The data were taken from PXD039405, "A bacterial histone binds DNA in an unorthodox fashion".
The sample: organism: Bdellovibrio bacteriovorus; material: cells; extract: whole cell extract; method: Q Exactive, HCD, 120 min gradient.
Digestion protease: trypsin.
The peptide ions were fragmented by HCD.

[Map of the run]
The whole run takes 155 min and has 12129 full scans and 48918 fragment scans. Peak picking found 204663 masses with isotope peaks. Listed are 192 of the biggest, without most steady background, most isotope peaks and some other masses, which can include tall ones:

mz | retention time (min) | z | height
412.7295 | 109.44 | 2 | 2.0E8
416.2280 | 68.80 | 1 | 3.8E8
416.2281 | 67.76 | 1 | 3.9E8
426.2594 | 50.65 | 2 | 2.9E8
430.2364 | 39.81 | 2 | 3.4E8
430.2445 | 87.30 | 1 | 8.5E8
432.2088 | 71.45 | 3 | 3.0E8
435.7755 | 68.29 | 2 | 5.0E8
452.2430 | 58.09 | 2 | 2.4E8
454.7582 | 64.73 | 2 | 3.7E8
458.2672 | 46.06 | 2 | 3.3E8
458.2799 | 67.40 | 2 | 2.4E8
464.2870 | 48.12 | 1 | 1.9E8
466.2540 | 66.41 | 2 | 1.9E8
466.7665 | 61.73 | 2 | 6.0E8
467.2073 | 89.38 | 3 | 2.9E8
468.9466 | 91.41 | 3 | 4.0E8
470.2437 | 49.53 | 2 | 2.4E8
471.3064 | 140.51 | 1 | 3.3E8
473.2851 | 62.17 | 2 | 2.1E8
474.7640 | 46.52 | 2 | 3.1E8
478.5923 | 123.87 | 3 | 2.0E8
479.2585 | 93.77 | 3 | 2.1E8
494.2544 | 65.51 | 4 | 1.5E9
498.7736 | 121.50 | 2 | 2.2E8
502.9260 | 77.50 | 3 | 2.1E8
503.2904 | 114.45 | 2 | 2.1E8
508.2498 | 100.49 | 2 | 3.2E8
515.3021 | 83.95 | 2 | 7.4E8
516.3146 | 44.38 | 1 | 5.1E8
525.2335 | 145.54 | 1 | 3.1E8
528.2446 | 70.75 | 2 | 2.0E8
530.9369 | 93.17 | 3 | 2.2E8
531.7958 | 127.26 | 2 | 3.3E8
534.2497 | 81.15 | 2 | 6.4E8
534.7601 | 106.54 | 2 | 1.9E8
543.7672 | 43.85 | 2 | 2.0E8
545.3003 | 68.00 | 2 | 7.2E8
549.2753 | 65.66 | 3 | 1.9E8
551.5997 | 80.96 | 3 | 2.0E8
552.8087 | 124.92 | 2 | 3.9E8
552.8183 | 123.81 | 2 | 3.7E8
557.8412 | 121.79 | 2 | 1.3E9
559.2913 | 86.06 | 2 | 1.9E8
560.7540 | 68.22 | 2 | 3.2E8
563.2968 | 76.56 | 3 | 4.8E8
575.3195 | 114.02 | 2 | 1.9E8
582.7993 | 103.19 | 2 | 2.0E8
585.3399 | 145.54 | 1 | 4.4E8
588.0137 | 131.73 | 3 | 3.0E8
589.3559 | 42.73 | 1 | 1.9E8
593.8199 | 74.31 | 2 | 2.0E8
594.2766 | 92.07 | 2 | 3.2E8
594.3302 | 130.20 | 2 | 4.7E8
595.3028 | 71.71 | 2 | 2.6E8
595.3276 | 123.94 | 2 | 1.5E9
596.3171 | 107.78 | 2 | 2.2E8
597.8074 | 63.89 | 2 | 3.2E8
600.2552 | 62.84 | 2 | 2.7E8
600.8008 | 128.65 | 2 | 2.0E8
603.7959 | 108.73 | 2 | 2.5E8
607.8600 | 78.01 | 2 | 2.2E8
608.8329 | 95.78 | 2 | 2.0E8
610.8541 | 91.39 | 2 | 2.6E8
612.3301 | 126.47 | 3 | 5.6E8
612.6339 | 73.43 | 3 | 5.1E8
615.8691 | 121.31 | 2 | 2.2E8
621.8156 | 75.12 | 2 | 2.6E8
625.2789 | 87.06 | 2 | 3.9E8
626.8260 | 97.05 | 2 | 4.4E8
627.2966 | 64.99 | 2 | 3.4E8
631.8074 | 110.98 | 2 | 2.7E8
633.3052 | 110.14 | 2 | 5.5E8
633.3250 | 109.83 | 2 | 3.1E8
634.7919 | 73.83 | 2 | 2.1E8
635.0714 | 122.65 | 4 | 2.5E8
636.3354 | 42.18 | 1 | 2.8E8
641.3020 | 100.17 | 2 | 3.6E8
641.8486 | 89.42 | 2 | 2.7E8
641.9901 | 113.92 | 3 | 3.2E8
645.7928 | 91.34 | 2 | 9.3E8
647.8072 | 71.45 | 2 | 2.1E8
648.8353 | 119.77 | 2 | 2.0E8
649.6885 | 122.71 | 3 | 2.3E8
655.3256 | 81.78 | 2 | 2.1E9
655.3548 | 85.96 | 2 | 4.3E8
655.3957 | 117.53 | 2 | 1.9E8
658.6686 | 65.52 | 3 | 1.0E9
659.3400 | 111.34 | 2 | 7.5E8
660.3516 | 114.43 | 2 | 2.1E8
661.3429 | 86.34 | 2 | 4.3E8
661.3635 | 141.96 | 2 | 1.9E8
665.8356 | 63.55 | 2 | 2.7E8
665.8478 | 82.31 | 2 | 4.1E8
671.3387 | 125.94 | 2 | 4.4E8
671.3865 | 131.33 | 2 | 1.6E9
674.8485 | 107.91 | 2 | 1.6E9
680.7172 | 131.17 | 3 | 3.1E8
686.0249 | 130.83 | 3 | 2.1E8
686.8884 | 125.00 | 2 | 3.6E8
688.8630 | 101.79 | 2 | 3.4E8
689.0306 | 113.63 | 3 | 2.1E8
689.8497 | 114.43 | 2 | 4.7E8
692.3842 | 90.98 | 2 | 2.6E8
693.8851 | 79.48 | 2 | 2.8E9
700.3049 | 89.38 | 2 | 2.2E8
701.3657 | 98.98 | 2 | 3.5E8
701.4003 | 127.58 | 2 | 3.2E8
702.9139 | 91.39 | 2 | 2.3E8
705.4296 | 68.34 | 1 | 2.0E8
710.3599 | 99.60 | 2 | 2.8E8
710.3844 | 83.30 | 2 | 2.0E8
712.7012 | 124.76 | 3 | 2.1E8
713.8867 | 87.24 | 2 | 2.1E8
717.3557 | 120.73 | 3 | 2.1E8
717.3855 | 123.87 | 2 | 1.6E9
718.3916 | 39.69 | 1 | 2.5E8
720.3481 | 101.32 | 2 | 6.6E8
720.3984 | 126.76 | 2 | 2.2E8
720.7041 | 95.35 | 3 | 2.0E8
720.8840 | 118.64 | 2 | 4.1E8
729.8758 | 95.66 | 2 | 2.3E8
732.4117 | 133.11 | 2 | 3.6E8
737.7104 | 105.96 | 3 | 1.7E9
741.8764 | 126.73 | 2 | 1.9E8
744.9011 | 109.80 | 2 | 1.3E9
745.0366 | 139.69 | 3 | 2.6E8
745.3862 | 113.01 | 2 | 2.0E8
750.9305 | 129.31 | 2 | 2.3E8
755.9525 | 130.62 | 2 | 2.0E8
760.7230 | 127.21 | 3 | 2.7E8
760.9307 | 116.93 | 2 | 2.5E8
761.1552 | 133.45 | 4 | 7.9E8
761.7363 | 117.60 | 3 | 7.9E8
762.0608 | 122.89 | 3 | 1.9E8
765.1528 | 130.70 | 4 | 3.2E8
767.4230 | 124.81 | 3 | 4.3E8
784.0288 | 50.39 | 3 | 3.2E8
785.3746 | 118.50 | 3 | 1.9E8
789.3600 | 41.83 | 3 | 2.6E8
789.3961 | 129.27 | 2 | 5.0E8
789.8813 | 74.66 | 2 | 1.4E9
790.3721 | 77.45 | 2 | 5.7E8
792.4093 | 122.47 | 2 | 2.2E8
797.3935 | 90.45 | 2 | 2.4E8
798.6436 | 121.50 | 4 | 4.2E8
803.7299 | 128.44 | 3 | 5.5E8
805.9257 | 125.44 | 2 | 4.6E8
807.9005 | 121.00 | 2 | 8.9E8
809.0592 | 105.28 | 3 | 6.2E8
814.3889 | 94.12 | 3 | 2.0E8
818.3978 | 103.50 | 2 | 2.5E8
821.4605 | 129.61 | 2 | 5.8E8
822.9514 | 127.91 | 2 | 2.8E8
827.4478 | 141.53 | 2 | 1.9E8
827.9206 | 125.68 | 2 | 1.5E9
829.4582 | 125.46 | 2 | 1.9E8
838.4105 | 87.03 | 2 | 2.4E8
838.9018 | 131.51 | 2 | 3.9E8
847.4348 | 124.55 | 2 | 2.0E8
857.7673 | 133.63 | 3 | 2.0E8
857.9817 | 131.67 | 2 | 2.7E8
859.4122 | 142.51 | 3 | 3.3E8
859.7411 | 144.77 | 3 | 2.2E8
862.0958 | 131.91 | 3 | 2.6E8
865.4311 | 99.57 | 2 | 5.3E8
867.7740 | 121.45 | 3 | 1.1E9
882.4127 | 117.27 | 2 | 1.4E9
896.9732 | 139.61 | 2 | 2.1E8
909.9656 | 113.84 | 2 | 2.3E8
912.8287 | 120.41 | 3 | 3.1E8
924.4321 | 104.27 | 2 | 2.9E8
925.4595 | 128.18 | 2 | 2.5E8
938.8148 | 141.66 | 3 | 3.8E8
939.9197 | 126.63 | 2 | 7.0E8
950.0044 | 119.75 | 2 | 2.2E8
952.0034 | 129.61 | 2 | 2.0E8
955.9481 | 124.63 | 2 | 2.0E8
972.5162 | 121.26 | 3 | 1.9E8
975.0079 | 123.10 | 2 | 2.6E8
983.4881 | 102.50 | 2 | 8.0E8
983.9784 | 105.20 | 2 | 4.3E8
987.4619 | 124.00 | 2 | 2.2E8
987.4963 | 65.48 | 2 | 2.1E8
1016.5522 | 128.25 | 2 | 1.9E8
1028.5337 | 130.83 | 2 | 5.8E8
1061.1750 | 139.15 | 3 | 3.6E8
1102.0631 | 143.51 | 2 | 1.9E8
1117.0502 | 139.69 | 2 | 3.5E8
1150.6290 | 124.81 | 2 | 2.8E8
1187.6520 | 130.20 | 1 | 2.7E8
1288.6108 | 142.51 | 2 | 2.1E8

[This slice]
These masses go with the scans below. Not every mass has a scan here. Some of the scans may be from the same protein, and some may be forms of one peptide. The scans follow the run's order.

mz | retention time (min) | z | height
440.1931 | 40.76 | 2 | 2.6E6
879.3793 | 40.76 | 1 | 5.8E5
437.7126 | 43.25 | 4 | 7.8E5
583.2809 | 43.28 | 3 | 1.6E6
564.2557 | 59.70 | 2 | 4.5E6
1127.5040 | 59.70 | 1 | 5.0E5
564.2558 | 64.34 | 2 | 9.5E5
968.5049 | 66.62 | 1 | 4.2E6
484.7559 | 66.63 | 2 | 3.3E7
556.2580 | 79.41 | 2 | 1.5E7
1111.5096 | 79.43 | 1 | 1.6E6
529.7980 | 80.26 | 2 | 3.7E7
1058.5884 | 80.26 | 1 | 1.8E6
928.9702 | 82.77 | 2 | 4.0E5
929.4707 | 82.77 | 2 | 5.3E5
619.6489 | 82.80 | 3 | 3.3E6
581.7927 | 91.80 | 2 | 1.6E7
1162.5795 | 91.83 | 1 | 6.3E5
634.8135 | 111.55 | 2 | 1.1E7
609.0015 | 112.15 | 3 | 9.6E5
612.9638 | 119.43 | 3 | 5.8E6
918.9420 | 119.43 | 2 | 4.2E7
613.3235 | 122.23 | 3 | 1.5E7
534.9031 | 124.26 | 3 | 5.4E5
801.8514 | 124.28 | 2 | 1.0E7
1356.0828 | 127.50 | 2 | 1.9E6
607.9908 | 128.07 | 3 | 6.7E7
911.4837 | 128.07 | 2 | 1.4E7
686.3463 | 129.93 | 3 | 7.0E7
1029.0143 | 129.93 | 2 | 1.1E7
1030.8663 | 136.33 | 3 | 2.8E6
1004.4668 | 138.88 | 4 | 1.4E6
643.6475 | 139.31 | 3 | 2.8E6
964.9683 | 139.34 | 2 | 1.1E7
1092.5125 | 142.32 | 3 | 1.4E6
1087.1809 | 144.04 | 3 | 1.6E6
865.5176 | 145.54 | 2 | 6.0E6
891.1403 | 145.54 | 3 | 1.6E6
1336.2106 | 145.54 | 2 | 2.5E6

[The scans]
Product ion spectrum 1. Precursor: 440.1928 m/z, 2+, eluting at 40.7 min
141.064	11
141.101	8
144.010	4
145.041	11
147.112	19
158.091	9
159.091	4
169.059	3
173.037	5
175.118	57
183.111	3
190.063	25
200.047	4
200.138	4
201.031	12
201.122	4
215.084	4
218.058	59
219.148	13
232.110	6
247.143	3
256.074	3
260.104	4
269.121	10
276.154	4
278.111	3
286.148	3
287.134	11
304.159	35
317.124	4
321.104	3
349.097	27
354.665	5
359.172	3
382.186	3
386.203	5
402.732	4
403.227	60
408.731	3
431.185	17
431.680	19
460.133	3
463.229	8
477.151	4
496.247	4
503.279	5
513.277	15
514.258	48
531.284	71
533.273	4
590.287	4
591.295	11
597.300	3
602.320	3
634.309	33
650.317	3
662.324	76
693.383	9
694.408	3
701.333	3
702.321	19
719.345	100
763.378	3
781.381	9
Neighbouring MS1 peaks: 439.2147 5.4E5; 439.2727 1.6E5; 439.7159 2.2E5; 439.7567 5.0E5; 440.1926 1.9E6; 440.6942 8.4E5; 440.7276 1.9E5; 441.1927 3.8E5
Peak assignments: y1 175.118; y2 304.159; y3 403.227; y4 531.284; y5 662.324; y6 719.345; b2 218.058; b3 349.097; b4 477.151; y1-17 158.091; y2-18 286.148; y2-17 287.134; y3-17 386.203; y4-18 513.277; y4-17 514.258; y6-18 701.333; y6-17 702.321; b2-18 200.047; b4-17 460.133; a2 190.063; a3 321.104; prec-18^2+ 431.185; prec-17^2+ 431.680; internal MQ-28 232.110; internal MQ 260.104; internal GMQ 317.124; internal MQV 359.172
Best candidate: C(cam)GMQVER
Match confidence: confident
From: Glutamine synthetase (glnA, Q6MR33)

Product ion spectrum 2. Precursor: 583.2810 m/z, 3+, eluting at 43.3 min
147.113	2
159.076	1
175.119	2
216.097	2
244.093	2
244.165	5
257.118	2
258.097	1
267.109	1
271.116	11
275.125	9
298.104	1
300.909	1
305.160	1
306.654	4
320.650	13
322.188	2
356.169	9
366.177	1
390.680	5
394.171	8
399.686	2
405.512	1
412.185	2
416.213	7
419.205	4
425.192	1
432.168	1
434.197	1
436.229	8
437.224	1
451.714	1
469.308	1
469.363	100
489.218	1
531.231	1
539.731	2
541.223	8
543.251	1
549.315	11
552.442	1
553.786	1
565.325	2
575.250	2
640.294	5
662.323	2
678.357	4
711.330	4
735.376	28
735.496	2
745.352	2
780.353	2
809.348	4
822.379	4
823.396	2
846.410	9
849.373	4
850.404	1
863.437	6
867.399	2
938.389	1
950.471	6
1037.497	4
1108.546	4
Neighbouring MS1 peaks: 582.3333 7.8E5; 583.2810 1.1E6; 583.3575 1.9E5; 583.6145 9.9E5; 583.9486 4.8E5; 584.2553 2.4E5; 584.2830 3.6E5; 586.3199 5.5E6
Peak assignments: y1 175.119; y2 322.188; y3 436.229; y4 549.315; y5 678.357; y6 735.376; y7 863.437; y8 950.471; y9 1037.497; y10 1108.546; b2 275.125; b3 412.185; b4 541.223; b4^2+ 271.116; b5 640.294; b5^2+ 320.650; b6 711.330; b6^2+ 356.169; b7^2+ 399.686; y2-17 305.160; y3-17 419.205; y7-17 846.410; b2-18 257.118; b3-18 394.171; b7-18 780.353; b7-18^2+ 390.680; b8-18 867.399; b8-18^2+ 434.197; internal AS 159.076; internal SQ 216.097; internal HE 267.109; internal HEV 366.177
Best candidate: HHHEVASSQGEINFR
Match confidence: confident
From: Glutamine synthetase (glnA, Q6MR33)

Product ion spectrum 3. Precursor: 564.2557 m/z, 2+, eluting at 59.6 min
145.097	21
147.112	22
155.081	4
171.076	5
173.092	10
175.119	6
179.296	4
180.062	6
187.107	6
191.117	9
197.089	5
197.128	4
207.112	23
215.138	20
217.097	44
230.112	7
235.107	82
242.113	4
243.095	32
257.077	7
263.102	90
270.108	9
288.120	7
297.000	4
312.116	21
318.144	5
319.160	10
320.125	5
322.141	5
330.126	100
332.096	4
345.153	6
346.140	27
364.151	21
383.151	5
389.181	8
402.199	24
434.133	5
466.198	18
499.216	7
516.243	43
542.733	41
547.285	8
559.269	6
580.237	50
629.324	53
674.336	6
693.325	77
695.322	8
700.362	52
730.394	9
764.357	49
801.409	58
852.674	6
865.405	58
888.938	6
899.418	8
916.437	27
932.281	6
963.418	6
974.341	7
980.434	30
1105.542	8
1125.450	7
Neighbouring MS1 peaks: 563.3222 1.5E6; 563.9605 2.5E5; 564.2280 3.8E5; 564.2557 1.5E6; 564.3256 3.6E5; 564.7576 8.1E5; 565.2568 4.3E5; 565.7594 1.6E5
Peak assignments: y1 147.112; y3 319.160; y4 466.198; y5 580.237; y6 693.325; y7 764.357; y8 865.405; y9 980.434; b2 263.102; b3 364.151; y4-64 402.199; y5-64 516.243; y6-64 629.324; y7-64 700.362; y8-64 801.409; y9-64 916.437; y9-17 963.418; b3-18 346.140; a2 235.107; internal TA-28 145.097; internal TA-18 155.081; internal TA 173.092; internal DTA-18 270.108; internal DTA 288.120; internal NM(ox)GD 434.133
Best candidate: FDTALNM(ox)GDK
Match confidence: confident
From: Glutamine synthetase (glnA, Q6MR33)

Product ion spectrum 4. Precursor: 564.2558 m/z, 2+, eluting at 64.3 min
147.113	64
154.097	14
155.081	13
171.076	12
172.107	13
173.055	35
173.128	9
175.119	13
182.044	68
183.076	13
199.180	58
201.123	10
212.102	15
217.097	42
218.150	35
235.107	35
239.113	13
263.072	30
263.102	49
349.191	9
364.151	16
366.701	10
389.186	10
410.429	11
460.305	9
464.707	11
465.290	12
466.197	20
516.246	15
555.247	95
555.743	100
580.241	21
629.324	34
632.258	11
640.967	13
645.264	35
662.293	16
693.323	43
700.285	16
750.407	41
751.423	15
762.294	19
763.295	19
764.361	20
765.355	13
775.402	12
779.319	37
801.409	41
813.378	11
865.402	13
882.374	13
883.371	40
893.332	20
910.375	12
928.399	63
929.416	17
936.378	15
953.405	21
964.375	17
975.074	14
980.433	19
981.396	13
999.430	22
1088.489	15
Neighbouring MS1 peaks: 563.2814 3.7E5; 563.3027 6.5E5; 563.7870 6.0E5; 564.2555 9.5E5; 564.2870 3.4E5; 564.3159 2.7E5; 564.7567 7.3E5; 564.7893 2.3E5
The same precursor as scan 3, but 5 min later. Shared peaks include scan 3's b3, y1, y4, y5, y6, y7, y8 and y9.
Peak assignments: y1 147.113; y4 466.197; y5 580.241; y6 693.323; y7 764.361; y8 865.402; y9 980.433; b2 263.102; b3 364.151; b9 981.396; y6-64 629.324; y8-64 801.409; b9-17 964.375; a2 235.107; a9 953.405; prec-18^2+ 555.247; prec-17^2+ 555.743
Best candidate: FDTALNM(ox)GDK
Match confidence: confident
From: Glutamine synthetase (glnA, Q6MR33)

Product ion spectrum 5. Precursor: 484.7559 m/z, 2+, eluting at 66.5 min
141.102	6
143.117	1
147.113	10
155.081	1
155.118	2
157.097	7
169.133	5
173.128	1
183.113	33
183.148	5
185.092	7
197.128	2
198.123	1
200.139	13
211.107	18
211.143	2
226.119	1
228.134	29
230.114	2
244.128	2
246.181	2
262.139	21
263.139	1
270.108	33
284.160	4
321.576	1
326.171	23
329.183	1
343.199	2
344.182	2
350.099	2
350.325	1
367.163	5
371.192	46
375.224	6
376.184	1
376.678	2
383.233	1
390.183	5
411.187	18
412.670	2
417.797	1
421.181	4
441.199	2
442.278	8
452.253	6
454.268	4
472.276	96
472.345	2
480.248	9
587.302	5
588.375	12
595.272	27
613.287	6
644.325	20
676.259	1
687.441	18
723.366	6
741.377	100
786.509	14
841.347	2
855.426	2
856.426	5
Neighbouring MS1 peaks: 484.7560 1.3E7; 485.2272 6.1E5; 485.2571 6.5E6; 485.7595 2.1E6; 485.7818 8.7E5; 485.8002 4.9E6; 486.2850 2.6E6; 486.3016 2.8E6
Peak assignments: y1 147.113; y2 262.139; y3 375.224; y4 472.276; y5 587.302; y6 644.325; y7 741.377; y7^2+ 371.192; y8 855.426; b2 228.134; y2-18 244.128; y4-18 454.268; y7-18 723.366; b2-17 211.107; a2 200.139; internal PG 155.081; internal PL-28 183.148; internal PL 211.143; internal PGD 270.108; internal DPL 326.171; internal PGDP 367.163; internal DPLD 441.199; internal PGDPL 480.248; internal PGDPLD 595.272
Best candidate: INPGDPLDK
Match confidence: confident
From: Glutamine synthetase (glnA, Q6MR33)

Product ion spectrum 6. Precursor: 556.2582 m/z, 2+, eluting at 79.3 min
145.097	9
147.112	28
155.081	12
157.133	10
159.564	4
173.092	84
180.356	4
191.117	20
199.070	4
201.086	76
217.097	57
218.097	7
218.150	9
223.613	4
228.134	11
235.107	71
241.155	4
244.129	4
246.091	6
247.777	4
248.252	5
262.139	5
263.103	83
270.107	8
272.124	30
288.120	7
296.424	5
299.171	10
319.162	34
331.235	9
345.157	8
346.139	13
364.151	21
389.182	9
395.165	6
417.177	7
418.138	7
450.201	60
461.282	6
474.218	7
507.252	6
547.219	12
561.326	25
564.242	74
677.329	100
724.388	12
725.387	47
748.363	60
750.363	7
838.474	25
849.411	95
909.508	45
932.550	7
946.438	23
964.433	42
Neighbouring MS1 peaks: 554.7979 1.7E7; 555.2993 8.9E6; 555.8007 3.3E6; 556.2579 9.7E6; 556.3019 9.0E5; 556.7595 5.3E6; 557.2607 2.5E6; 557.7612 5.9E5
Against scan 3, the neutral mass is about 16.00 Da lighter. The peaks in common include scan 3's b2, b3, y1 and y3. Moved by the same mass: that scan's y4 to 450.201, y5 to 564.242, y6 to 677.329, y7 to 748.363, y8 to 849.411.
Peak assignments: y1 147.112; y2 262.139; y3 319.162; y4 450.201; y5 564.242; y6 677.329; y7 748.363; y8 849.411; y9 964.433; b2 263.103; b3 364.151; y2-18 244.129; y5-17 547.219; y9-18 946.438; y9-17^2+ 474.218; b3-18 346.139; b4-18 417.177; a2 235.107; internal TA-28 145.097; internal TA-18 155.081; internal TA 173.092; internal NM-28 218.097; internal LN 228.134; internal NM 246.091; internal DTA-18 270.107; internal DTA 288.120; internal ALN 299.171; internal NMGD 418.138
Best candidate: FDTALNMGDK
Match confidence: confident
From: Glutamine synthetase (glnA, Q6MR33)

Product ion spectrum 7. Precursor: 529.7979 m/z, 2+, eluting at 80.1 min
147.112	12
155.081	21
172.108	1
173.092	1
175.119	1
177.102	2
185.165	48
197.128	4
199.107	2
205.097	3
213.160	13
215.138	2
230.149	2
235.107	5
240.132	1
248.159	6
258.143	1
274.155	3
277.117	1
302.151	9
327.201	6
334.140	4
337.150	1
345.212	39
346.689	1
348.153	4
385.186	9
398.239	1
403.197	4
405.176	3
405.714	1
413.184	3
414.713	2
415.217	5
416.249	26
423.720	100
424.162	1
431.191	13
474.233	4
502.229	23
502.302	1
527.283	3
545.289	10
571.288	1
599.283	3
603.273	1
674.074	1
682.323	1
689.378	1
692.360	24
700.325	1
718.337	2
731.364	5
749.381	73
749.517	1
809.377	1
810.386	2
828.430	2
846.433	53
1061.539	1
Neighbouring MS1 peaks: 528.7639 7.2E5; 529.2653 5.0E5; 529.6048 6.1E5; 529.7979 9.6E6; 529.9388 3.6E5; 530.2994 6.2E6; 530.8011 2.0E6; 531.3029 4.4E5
Peak assignments: y1 147.112; y2 248.159; y3 345.212; y4 416.249; y5 545.289; y6 692.360; y7 749.381; y8 846.433; y8^2+ 423.720; b2 213.160; y2-18 230.149; y3-18 327.201; y4-18 398.239; y5-18 527.283; y7-18 731.364; y8-18 828.430; y8-18^2+ 414.713; a2 185.165; internal PG 155.081; internal GF-28 177.102; internal VP 197.128; internal PT 199.107; internal GF 205.097; internal FE 277.117; internal PGF 302.151; internal GFE 334.140; internal FEA 348.153; internal GFEA 405.176; internal PGFE 431.191; internal PGFEA 502.229; internal PGFEAP 599.283
Best candidate: LVPGFEAPTK
Match confidence: confident
From: Glutamine synthetase (glnA, Q6MR33)

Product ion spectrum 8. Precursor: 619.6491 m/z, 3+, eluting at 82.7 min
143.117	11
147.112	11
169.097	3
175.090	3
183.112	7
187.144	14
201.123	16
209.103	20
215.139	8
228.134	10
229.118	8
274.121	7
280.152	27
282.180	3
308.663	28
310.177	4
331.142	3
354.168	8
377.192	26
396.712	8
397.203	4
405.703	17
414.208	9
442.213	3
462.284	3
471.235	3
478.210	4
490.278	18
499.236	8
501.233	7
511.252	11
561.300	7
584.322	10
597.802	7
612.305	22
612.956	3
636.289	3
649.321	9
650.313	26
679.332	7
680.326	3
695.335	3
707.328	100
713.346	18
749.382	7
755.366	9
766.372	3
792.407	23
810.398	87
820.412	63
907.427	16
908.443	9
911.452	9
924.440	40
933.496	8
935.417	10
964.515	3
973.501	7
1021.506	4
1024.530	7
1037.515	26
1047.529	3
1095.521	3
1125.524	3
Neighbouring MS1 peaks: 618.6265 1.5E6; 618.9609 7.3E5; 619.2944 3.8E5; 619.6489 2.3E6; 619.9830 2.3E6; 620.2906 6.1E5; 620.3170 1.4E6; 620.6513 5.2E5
Peak assignments: y1 147.112; y2 310.177; y3 397.203; y4 511.252; y6 713.346; y7 810.398; y7^2+ 405.703; y8 924.440; y9 1037.515; b2 209.103; b4 377.192; b5 490.278; b6 650.313; b7 707.328; b7^2+ 354.168; b8 820.412; b9 933.496; b10 1047.529; y6-18 695.335; a5 462.284; a7 679.332; internal AP 169.097; internal IN 228.134; internal LC(cam) 274.121; internal PAL 282.180; internal LC(cam)G 331.142; internal PALC(cam) 442.213; internal PALC(cam)G 499.236; internal PTTNS 501.233
Best candidate: HAPALC(cam)GIINPTTNSYK
Match confidence: confident
From: Glutamine synthetase (glnA, Q6MR33)

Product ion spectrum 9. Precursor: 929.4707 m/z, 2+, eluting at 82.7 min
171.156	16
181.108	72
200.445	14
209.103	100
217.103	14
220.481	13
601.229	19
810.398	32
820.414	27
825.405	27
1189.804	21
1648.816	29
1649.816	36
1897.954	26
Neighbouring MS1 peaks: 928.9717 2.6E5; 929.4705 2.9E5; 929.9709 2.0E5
Peak assignments: y7 810.398; y15 1648.816; b2 209.103; b8 820.414; a2 181.108; y15 isotope 1649.816
Best candidate: HAPALC(cam)GIINPTTNSYK as its M+1 isotope
Match confidence: tentative
From: Glutamine synthetase (glnA, Q6MR33), if the peptide is right

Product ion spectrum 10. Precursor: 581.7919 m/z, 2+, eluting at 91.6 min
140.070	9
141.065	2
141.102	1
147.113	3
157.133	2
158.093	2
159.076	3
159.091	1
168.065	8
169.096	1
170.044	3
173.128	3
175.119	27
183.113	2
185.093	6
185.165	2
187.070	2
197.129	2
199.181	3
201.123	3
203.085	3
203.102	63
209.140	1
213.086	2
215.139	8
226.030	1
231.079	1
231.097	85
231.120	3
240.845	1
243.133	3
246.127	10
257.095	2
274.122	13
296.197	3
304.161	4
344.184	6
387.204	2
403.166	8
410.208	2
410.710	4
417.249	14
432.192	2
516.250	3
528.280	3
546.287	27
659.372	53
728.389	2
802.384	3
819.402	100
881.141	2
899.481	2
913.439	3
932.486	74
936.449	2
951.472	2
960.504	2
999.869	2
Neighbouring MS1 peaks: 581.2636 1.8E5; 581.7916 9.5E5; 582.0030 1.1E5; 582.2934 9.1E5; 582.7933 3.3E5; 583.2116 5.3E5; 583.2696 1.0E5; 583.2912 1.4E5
Peak assignments: y1 175.119; y2 304.161; y3 417.249; y4 546.287; y5 659.372; y6 819.402; y6^2+ 410.208; y7 932.486; b2 231.097; b3 344.184; y1-17 158.093; y4-18 528.280; b2-18 213.086; a2 203.102; internal EI-28 215.139; internal EI 243.133; internal IC(cam)-28 246.127; internal IC(cam) 274.122; internal IC(cam)L 387.204; internal EIC(cam) 403.166; internal EIC(cam)L 516.250
Best candidate: TEIC(cam)LELER
Match confidence: confident
From: Glutamine synthetase (glnA, Q6MR33)

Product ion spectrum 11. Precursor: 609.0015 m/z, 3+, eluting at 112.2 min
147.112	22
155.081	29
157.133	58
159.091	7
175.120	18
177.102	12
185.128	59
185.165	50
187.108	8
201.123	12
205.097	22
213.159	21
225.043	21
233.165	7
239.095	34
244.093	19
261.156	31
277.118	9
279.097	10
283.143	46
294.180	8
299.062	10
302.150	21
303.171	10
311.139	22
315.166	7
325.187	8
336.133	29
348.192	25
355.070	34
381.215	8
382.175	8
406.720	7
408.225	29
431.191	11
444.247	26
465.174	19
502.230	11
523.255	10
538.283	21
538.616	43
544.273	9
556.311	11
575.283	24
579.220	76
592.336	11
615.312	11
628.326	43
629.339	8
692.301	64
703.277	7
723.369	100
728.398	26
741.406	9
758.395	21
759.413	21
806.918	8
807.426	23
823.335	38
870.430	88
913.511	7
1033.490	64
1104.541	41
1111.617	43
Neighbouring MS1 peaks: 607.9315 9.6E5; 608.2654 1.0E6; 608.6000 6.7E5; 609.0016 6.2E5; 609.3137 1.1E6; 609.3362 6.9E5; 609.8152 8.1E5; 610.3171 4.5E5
Relative to scan 7, the neutral mass is about 766.40 Da heavier. The peaks in common include scan 7's b2 and y1. Shifted by that mass, divided by the ion's charge: that scan's y3 to 1111.617 (y9 here), y8^2+ to 806.918 (y14^2+ here).
Peak assignments: y1 147.112; y2 294.180; y3 381.215; y4 544.273; y5 615.312; y6 728.398; y7 913.511; y9 1111.617; y9^2+ 556.311; y13^2+ 758.395; y14^2+ 806.918; y14^3+ 538.283; b2 213.159; a2 185.165
Best candidate: LVPGFEAPTK(cam)LAYSFK
Match confidence: fairly confident
From: Glutamine synthetase (glnA, Q6MR33)

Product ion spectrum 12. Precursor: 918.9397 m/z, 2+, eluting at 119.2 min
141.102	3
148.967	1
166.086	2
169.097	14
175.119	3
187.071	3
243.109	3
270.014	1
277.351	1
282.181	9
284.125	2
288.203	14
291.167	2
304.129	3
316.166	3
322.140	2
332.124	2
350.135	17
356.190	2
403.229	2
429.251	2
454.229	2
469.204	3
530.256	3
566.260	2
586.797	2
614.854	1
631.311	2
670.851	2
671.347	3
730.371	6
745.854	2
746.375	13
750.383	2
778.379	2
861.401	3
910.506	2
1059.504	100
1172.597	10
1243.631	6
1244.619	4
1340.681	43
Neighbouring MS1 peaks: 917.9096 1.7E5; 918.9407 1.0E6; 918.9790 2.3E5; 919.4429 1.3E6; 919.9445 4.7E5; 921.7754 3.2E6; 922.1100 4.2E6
Peak assignments: y1 175.119; y2 288.203; y3 403.229; y6 746.375; y7 861.401; y9 1059.504; y9^2+ 530.256; y10 1172.597; y10^2+ 586.797; y11 1243.631; y12 1340.681; y12^2+ 670.851; b2 187.071; b3 350.135; b7 778.379; b3-18 332.124; a3 322.140; a7 750.383; internal PA-28 141.102; internal PA 169.097; internal PAL 282.181; internal FPA 316.166; internal FPAL 429.251; y12^2+ isotope 671.347
Best candidate: EGYFPALPTDSQQDLR
Match confidence: confident
From: Glutamine synthetase (glnA, Q6MR33)

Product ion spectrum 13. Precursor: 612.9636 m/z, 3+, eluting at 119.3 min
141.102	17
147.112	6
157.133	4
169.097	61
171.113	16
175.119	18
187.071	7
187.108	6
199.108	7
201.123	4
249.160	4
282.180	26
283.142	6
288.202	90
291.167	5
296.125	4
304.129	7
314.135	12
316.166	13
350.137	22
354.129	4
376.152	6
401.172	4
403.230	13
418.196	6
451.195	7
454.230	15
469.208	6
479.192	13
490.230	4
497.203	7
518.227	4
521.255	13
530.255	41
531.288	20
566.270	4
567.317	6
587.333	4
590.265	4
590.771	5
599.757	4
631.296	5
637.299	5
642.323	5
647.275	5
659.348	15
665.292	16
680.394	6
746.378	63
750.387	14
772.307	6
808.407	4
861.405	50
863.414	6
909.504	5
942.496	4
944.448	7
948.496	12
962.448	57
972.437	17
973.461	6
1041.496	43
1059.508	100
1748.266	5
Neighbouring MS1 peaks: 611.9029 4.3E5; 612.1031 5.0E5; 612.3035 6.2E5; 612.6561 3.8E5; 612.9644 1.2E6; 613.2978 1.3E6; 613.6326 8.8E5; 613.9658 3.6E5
The same neutral mass as scan 12, in a different charge state and at about the same time. Shared peaks include scan 12's b3, y1, y2, y3, y6, y7, y9 and y9^2+.
Peak assignments: y1 175.119; y2 288.202; y3 403.230; y4 531.288; y5 659.348; y6 746.378; y7 861.405; y8 962.448; y9 1059.508; y9^2+ 530.255; b2 187.071; b3 350.137; b4 497.203; b6 665.292; y5-17 642.323; y8-18 944.448; y9-18 1041.496; y9-18^2+ 521.255; b4-18 479.192; a4 469.208; a6 637.299; internal PA-28 141.102; internal PA 169.097; internal PT-28 171.113; internal PT 199.108; internal PAL 282.180; internal PTD-18 296.125; internal PTD 314.135; internal FPA 316.166
Best candidate: EGYFPALPTDSQQDLR
Match confidence: confident
From: Glutamine synthetase (glnA, Q6MR33)

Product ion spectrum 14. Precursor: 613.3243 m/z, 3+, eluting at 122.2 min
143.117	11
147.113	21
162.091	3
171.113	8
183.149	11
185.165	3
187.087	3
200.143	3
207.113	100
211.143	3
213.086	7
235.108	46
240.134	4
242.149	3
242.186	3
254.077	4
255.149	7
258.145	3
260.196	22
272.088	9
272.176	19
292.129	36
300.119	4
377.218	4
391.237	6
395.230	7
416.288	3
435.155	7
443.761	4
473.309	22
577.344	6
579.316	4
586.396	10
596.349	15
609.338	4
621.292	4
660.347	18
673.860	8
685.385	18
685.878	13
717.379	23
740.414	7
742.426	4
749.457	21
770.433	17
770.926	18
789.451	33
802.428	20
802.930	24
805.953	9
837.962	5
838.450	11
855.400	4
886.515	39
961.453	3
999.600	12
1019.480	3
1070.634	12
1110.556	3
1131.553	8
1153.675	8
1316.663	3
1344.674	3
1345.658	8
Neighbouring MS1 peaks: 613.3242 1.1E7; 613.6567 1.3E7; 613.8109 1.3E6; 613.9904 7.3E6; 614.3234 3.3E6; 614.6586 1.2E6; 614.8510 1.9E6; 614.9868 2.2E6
Peak assignments: y1 147.113; y2 260.196; y4 416.288; y5 473.309; y6 586.396; y7 749.457; y8 886.515; y8^2+ 443.761; y9 999.600; y10 1070.634; y11^2+ 609.338; y12^2+ 673.860; y13^2+ 717.379; y15^2+ 802.428; b2 235.108; b3 292.129; b6 621.292; y2-18 242.186; y11-64 1153.675; y11-64^2+ 577.344; y15-64^2+ 770.433; a2 207.113; internal GL-28 143.117; internal GL 171.113; internal GLS-18 240.134; internal AGL 242.149; internal GLS 258.145; internal SEM(ox)A 435.155; y15^2+ isotope 802.930
Best candidate: YAGLSEM(ox)ALHYIGGVLK
Match confidence: confident
From: Glutamine synthetase (glnA, Q6MR33)

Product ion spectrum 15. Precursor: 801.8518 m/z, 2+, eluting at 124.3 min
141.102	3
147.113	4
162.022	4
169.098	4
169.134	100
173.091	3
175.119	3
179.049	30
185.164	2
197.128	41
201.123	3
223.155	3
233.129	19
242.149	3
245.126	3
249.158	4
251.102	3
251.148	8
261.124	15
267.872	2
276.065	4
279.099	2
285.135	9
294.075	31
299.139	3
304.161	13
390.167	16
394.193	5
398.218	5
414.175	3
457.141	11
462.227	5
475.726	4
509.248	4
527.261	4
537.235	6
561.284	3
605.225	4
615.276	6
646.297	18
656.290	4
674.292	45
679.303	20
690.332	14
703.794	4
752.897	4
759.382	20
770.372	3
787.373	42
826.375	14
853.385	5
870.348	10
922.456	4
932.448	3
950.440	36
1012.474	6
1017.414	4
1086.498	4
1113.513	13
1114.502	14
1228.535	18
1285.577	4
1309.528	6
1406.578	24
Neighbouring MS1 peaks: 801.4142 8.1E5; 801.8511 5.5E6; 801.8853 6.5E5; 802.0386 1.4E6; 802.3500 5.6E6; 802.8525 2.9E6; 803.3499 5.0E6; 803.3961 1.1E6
Peak assignments: y1 179.049; y2 294.075; y3 457.141; y6 870.348; y7 1017.414; y9 1309.528; y10 1406.578; y10^2+ 703.794; b2 197.128; y2-18 276.065; a2 169.134; internal PYE 390.167; internal FHL 398.218; internal EFHL 527.261; internal PYEF 537.235; internal FHLY 561.284; internal PYEFH 674.292
Best candidate: PVPYEFHLYYDC(cam)
Match confidence: confident
From: Glutamine synthetase (glnA, Q6MR33)

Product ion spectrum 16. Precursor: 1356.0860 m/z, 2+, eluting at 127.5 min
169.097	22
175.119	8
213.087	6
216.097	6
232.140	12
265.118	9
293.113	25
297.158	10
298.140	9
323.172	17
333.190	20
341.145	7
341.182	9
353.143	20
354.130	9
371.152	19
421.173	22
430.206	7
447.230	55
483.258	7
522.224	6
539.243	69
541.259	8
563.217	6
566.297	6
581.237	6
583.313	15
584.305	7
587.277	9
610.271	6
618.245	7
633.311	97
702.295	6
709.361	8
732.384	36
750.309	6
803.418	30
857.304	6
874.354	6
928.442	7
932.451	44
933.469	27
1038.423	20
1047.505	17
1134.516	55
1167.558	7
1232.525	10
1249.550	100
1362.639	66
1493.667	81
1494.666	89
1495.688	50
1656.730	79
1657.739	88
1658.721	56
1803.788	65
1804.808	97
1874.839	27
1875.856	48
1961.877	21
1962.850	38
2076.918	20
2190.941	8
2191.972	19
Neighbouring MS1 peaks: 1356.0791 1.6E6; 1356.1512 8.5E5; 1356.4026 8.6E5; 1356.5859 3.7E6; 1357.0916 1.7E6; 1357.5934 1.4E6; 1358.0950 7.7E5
Peak assignments: y1 175.119; y2 232.140; y3 333.190; y4 447.230; y5 633.311; y6 732.384; y7 803.418; y8 932.451; y9 1047.505; y10 1134.516; y11 1249.550; y12 1362.639; y13 1493.667; y14 1656.730; y15 1803.788; y16 1874.839; y17 1961.877; b2 293.113; b3 421.173; b4 522.224; b6 750.309; y4-17 430.206; y11-17 1232.525; b5-18 618.245; b9-17 1038.423; a2 265.118; internal TN 216.097; y13 isotope 1494.666; y14 isotope 1657.739; y16 isotope 1875.856
Best candidate: YEQTNNSAFYMIDSDEAVWNTGR
Match confidence: confident
From: Glutamine synthetase (glnA, Q6MR33)

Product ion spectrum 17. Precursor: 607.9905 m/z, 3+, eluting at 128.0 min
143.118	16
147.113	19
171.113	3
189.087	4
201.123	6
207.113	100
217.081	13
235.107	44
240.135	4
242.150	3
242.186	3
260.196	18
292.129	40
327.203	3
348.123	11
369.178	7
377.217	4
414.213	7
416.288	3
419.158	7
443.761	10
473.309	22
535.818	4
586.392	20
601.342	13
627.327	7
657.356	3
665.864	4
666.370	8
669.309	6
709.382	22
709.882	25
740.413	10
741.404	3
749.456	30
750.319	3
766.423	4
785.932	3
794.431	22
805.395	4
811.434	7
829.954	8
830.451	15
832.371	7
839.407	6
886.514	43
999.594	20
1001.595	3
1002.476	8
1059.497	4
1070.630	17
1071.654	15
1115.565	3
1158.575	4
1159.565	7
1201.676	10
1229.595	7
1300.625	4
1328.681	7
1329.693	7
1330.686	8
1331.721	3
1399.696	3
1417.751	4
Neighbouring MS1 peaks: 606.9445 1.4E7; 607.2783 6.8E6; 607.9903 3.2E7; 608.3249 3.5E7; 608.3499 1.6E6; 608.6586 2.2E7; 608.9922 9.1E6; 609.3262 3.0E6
Relative to scan 14, this peptide measures about 16.00 Da lighter. The peaks in common include scan 14's y4, y5, y6, y7, y8, y8^2+, y9 and y10. Moved by the same mass, divided by the ion's charge: that scan's y11^2+ to 601.342, y12^2+ to 665.864, y13^2+ to 709.382, y15^2+ to 794.431.
Peak assignments: y1 147.113; y2 260.196; y4 416.288; y5 473.309; y6 586.392; y7 749.456; y8 886.514; y8^2+ 443.761; y9 999.594; y10 1070.630; y10^2+ 535.818; y11 1201.676; y11^2+ 601.342; y12^2+ 665.864; y13 1417.751; y13^2+ 709.382; y15^2+ 794.431; y16^2+ 829.954; b2 235.107; b3 292.129; y2-18 242.186; y12-17^2+ 657.356; a2 207.113; internal GL-28 143.118; internal GL 171.113; internal SE-28 189.087; internal LS 201.123; internal SE 217.081; internal AGL 242.150; internal IGGV 327.203; internal SEM 348.123; internal LHY 414.213; internal SEMA 419.158; y13^2+ isotope 709.882; y16^2+ isotope 830.451
Best candidate: YAGLSEMALHYIGGVLK
Match confidence: confident
From: Glutamine synthetase (glnA, Q6MR33)

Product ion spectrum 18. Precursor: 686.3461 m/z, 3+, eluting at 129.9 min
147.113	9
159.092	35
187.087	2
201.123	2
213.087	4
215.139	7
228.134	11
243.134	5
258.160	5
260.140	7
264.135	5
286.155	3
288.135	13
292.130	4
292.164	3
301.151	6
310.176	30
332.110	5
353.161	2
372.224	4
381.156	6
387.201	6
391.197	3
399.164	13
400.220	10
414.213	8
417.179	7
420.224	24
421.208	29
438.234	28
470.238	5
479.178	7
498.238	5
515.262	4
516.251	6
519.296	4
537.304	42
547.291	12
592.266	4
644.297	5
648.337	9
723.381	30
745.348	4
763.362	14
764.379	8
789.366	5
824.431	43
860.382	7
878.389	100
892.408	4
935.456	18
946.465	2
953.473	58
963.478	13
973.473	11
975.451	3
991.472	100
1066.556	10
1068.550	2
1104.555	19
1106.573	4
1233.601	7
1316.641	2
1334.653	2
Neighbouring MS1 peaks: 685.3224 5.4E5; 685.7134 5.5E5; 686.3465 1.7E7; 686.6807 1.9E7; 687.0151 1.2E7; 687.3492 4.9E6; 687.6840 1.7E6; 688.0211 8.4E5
Peak assignments: y1 147.113; y2 310.176; y3 438.234; y4 537.304; y5 723.381; y6 824.431; y7 953.473; y8 1066.556; b3 301.151; b4 400.220; b5 547.291; b6 648.337; b7 763.362; b8 878.389; b9 991.472; b10 1104.555; b11 1233.601; b12 1334.653; y2-18 292.164; y3-18 420.224; y3-17 421.208; y4-18 519.296; y7-18 935.456; b7-18 745.348; b8-18 860.382; b12-18 1316.641; a4 372.224; a9 963.478; internal IE-28 215.139; internal VQ 228.134; internal IE 243.134; internal WV-28 258.160; internal TW-28 260.140; internal QY-28 264.135; internal WV 286.155; internal TW 288.135; internal QY 292.130; internal TDD 332.110; internal TWV 387.201; internal VQY 391.197; internal ETW-18 399.164; internal WVQ 414.213; internal ETW 417.179; internal FTDD 479.178; internal TWVQ 515.262; imm. W 159.092
Best candidate: KGDVFTDDLIETWVQYK
Match confidence: confident
From: Glutamine synthetase (glnA, Q6MR33)

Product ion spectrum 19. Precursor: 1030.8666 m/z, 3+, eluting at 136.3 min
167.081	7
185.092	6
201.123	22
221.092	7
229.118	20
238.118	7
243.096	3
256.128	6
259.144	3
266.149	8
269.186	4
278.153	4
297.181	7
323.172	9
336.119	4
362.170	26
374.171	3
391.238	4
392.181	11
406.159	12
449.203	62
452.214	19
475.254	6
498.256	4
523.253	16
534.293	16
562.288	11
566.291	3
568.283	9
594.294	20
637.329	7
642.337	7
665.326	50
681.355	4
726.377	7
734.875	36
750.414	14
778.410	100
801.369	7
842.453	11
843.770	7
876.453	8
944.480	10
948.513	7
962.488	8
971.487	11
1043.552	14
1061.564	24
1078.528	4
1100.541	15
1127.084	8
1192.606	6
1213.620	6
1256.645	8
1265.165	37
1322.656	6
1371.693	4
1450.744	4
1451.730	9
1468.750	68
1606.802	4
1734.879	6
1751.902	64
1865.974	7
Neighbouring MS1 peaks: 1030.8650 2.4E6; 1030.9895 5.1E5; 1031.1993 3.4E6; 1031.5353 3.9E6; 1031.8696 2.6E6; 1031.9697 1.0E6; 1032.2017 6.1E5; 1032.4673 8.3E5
Peak assignments: y2 278.153; y3 391.238; y5 642.337; y7 842.453; y8 971.487; y9 1100.541; y10 1213.620; y12 1371.693; y13 1468.750; y13^2+ 734.875; y16 1751.902; y16^2+ 876.453; y24^2+ 1265.165; b2 229.118; b3 392.181; b4 449.203; b5 562.288; y13-18 1450.744; y13-17 1451.730; y16-17 1734.879; y24-17^2+ 1256.645; b3-18 374.171; b13-17 1322.656; a2 201.123; a5 534.293; internal PS-18 167.081; internal PS 185.092; internal YG 221.092; internal PGT-18 238.118; internal PGT 256.128; internal PPQ 323.172; internal PPQE 452.214; internal PGTLE 498.256; internal PPQEA 523.253
Best candidate: DIYGLPPQEAAAIPSVPGTLEESLNHLMK
Match confidence: confident
From: Glutamine synthetase (glnA, Q6MR33)

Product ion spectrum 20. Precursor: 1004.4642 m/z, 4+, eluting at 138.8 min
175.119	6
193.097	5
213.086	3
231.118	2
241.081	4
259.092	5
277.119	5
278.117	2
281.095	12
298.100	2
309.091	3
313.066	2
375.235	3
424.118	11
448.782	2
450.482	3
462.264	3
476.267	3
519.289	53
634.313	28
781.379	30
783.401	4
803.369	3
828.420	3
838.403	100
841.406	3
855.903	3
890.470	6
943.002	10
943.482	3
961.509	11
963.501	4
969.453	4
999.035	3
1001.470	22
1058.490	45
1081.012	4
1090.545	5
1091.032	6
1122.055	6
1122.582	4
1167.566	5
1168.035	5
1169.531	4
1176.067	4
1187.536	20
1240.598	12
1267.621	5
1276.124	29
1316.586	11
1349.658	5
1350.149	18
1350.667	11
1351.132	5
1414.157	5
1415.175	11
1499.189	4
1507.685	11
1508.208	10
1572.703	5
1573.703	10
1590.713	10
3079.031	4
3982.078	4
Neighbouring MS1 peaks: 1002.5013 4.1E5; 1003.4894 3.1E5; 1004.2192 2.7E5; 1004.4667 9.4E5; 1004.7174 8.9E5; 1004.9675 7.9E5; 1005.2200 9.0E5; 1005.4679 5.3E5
Peak assignments: y1 175.119; y3 375.235; y4 462.264; y5 519.289; y6 634.313; y7 781.379; y8 838.403; y9 1001.470; y10 1058.490; y11 1187.536; y12 1316.586; b13 1590.713; b16^2+ 969.453; b20^2+ 1176.067; b21^2+ 1240.598; b22^2+ 1276.124; b23^2+ 1349.658; b24^2+ 1414.157; y11-18 1169.531; b13-18 1572.703; b13-17 1573.703; b18-18^2+ 1081.012; b20-17^2+ 1167.566; b22-17^2+ 1267.621; internal EE-18 241.081; internal EE 259.092; internal FE 277.119; b23^2+ isotope 1350.149
Best candidate: FC(cam)DMLGTWQ(deam)HLTVPLHQLTAEAFEEGYGFDGSSIR as its M+1 isotope
Match confidence: fairly confident
From: Glutamine synthetase (glnA, Q6MR33)

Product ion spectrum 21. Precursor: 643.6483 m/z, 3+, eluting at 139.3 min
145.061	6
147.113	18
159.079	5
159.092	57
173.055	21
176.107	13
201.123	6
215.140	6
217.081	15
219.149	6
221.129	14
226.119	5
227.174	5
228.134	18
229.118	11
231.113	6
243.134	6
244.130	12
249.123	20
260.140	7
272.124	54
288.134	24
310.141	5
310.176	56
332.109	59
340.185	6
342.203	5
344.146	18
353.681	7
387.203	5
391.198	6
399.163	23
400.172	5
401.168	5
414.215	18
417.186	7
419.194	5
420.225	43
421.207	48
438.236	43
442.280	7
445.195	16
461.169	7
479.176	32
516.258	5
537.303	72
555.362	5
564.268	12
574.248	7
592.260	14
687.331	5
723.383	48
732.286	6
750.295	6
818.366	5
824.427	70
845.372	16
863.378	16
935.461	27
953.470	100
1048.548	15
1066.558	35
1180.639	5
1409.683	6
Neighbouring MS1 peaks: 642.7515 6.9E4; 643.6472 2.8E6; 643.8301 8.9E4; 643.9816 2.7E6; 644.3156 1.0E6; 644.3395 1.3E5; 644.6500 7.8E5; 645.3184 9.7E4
Against scan 18, this peptide measures about 128.09 Da lighter. Recurring here: that scan's y1, y2, y3, y4, y5, y6, y7 and y8. Shifted by that mass: scan 18's b3 to 173.055 (b2 here), b4 to 272.124 (b3 here), b5 to 419.194 (b4 here), b8 to 750.295 (b7 here), b9 to 863.378 (b8 here).
Peak assignments: y1 147.113; y2 310.176; y3 438.236; y4 537.303; y5 723.383; y6 824.427; y7 953.470; y8 1066.558; y11 1409.683; b2 173.055; b3 272.124; b4 419.194; b7 750.295; b8 863.378; y3-18 420.225; y3-17 421.207; y5-17^2+ 353.681; y7-18 935.461; y8-18 1048.548; b7-18 732.286; b8-18 845.372; a2 145.061; a3 244.130; a4 391.198; internal DL-28 201.123; internal IE-28 215.140; internal TD 217.081; internal FT-28 221.129; internal LI 227.174; internal VQ 228.134; internal DL 229.118; internal FT-18 231.113; internal IE 243.134; internal FT 249.123; internal TW-28 260.140; internal TW 288.134; internal TDD 332.109; internal DLI 342.203; internal DDL 344.146; internal TWV 387.203; internal WVQ 414.215; internal TDDL 445.195; internal FTDD 479.176; imm. W 159.092
Best candidate: GDVFTDDLIETWVQYK
Match confidence: confident
From: Glutamine synthetase (glnA, Q6MR33)

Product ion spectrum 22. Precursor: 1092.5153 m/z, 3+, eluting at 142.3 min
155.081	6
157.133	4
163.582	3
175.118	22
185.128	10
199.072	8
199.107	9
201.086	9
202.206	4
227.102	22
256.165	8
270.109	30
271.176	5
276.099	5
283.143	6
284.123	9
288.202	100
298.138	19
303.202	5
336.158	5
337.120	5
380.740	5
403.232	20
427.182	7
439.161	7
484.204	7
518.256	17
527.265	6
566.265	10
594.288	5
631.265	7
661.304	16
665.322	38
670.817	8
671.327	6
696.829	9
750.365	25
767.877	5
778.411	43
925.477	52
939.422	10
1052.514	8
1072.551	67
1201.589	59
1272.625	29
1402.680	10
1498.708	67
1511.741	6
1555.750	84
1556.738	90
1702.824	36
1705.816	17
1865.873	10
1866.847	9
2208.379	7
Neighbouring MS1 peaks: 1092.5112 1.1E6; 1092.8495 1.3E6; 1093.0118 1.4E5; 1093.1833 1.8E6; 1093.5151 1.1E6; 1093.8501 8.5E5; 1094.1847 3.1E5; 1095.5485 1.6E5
Peak assignments: y1 175.118; y2 288.202; y3 403.232; y4 518.256; y5 665.322; y6 778.411; y7 925.477; y8 1072.551; y9 1201.589; y10 1272.625; y12 1498.708; y13 1555.750; y14 1702.824; y15 1865.873; b2 185.128; b3 256.165; b5 566.265; b9 939.422; b10 1052.514; y2-17 271.176; a2 157.133; internal GP 155.081; internal PE-28 199.107; internal EA 201.086; internal PE 227.102; internal M(ox)Q 276.099; internal GPE 284.123; internal PEA 298.138; internal TAY 336.158; internal PEAE 427.182; internal YM(ox)Q 439.161
Best candidate: AIAYM(ox)QSTGIADTAYFGPEAEFFIFDDIR
Match confidence: confident
From: Glutamine synthetase (glnA, Q6MR33)

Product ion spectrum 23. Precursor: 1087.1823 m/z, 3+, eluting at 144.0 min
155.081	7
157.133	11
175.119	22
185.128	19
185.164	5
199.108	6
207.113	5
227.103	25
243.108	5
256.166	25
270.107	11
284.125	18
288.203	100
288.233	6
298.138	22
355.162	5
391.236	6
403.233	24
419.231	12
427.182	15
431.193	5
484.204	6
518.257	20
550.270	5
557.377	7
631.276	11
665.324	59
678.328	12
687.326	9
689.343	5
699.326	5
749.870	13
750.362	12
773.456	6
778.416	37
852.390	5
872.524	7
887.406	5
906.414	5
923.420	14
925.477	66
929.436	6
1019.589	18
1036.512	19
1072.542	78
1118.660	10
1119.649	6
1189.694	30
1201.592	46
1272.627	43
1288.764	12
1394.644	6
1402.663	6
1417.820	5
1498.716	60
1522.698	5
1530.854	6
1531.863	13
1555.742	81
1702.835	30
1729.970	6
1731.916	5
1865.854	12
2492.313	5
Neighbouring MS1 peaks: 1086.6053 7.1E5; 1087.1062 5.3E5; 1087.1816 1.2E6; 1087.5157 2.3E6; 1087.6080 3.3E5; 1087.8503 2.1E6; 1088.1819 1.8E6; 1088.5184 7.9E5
Compared with scan 22, this peptide measures about 16.00 Da lighter. Recurring here: scan 22's y5, y6, y7, y8, y9, y10, y12 and y13. Moved by the same mass: that scan's b5 to 550.270, b9 to 923.420, b10 to 1036.512.
Peak assignments: y1 175.119; y2 288.203; y3 403.233; y4 518.257; y5 665.324; y6 778.416; y7 925.477; y8 1072.542; y9 1201.592; y10 1272.627; y12 1498.716; y12^2+ 749.870; y13 1555.742; b2 185.128; b3 256.166; b4 419.231; b5 550.270; b6 678.328; b9 923.420; b10 1036.512; a2 157.133; a4 391.236; internal GP 155.081; internal PE-28 199.108; internal PE 227.103; internal GPE 284.125; internal PEA 298.138; internal GPEA 355.162; internal PEAE 427.182; internal FGPE 431.193
Best candidate: AIAYMQSTGIADTAYFGPEAEFFIFDDIR
Match confidence: confident
From: Glutamine synthetase (glnA, Q6MR33)
Further peaks fit a co-eluting peptide: VIETAQNQVAVFVTDLLVGR/2 at m/z 1086.61, with y5 557.377; y7 773.456; y8 872.524; y9 1019.589; y10 1118.660; y11 1189.694; y12 1288.764; y14 1530.854; y16 1729.970

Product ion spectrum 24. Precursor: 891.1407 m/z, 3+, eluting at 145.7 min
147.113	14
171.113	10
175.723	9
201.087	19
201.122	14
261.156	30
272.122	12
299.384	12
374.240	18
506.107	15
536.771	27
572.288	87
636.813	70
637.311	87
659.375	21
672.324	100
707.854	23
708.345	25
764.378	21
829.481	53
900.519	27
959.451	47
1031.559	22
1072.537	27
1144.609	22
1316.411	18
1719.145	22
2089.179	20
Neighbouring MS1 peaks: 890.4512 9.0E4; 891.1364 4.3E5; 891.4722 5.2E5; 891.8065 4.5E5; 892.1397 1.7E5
Peak assignments: y1 147.113; y2 261.156; y3 374.240; y6 659.375; y8 829.481; y9 900.519; y10 1031.559; b9 959.451; b10 1072.537; a2 171.113
Best candidate: TPDPSANIYLAEAAILMAGLDGIINK
Match confidence: fairly confident
From: Glutamine synthetase (glnA, Q6MR33)

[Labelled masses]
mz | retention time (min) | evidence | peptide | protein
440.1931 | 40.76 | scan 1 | C(cam)GMQVER | glnA
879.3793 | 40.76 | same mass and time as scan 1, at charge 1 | C(cam)GMQVER | glnA
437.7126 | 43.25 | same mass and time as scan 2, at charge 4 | HHHEVASSQGEINFR | glnA
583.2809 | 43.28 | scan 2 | HHHEVASSQGEINFR | glnA
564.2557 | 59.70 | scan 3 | FDTALNM(ox)GDK | glnA
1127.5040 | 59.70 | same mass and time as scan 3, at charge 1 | FDTALNM(ox)GDK | glnA
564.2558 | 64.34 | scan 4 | FDTALNM(ox)GDK | glnA
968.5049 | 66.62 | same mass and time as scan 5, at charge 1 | INPGDPLDK | glnA
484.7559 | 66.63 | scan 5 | INPGDPLDK | glnA
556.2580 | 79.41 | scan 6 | FDTALNMGDK | glnA
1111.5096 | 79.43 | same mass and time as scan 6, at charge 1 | FDTALNMGDK | glnA
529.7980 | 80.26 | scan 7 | LVPGFEAPTK | glnA
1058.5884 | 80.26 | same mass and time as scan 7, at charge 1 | LVPGFEAPTK | glnA
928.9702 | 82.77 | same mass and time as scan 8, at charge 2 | HAPALC(cam)GIINPTTNSYK | glnA
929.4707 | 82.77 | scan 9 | HAPALC(cam)GIINPTTNSYK as its M+1 isotope (uncertain) | glnA, if the peptide is right
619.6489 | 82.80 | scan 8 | HAPALC(cam)GIINPTTNSYK | glnA
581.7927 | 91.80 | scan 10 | TEIC(cam)LELER | glnA
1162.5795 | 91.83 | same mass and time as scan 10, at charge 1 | TEIC(cam)LELER | glnA
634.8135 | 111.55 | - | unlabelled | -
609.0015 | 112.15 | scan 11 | LVPGFEAPTK(cam)LAYSFK | glnA
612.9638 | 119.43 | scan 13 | EGYFPALPTDSQQDLR | glnA
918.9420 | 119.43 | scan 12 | EGYFPALPTDSQQDLR | glnA
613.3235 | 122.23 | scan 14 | YAGLSEM(ox)ALHYIGGVLK | glnA
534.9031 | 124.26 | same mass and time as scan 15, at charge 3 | PVPYEFHLYYDC(cam) | glnA
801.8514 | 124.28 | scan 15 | PVPYEFHLYYDC(cam) | glnA
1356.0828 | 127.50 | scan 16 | YEQTNNSAFYMIDSDEAVWNTGR | glnA
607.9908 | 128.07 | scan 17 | YAGLSEMALHYIGGVLK | glnA
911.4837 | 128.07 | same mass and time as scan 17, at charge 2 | YAGLSEMALHYIGGVLK | glnA
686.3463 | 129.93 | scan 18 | KGDVFTDDLIETWVQYK | glnA
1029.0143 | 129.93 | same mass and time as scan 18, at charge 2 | KGDVFTDDLIETWVQYK | glnA
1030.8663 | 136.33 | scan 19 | DIYGLPPQEAAAIPSVPGTLEESLNHLMK | glnA
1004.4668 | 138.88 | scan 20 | FC(cam)DMLGTWQ(deam)HLTVPLHQLTAEAFEEGYGFDGSSIR as its M+1 isotope | glnA
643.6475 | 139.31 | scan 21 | GDVFTDDLIETWVQYK | glnA
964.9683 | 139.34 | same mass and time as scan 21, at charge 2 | GDVFTDDLIETWVQYK | glnA
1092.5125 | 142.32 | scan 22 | AIAYM(ox)QSTGIADTAYFGPEAEFFIFDDIR | glnA
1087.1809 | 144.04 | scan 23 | AIAYMQSTGIADTAYFGPEAEFFIFDDIR | glnA
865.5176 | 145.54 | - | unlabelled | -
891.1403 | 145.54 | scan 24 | TPDPSANIYLAEAAILMAGLDGIINK | glnA
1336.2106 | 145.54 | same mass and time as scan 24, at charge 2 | TPDPSANIYLAEAAILMAGLDGIINK | glnA

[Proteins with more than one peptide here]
- Scans 1, 2, 3, 4, 5, 6, 7, 8, 10, 11, 12, 13, 14, 15, 16, 17, 18, 19, 20, 21, 22, 23 and 24: 18 peptides of Glutamine synthetase (glnA, Q6MR33). These scans cover residues 22-56, 112-163, 178-234, 287-320, 322-337, 361-424, 431-447 and 459-470 of its 470 residues. Scan 9 may belong here too.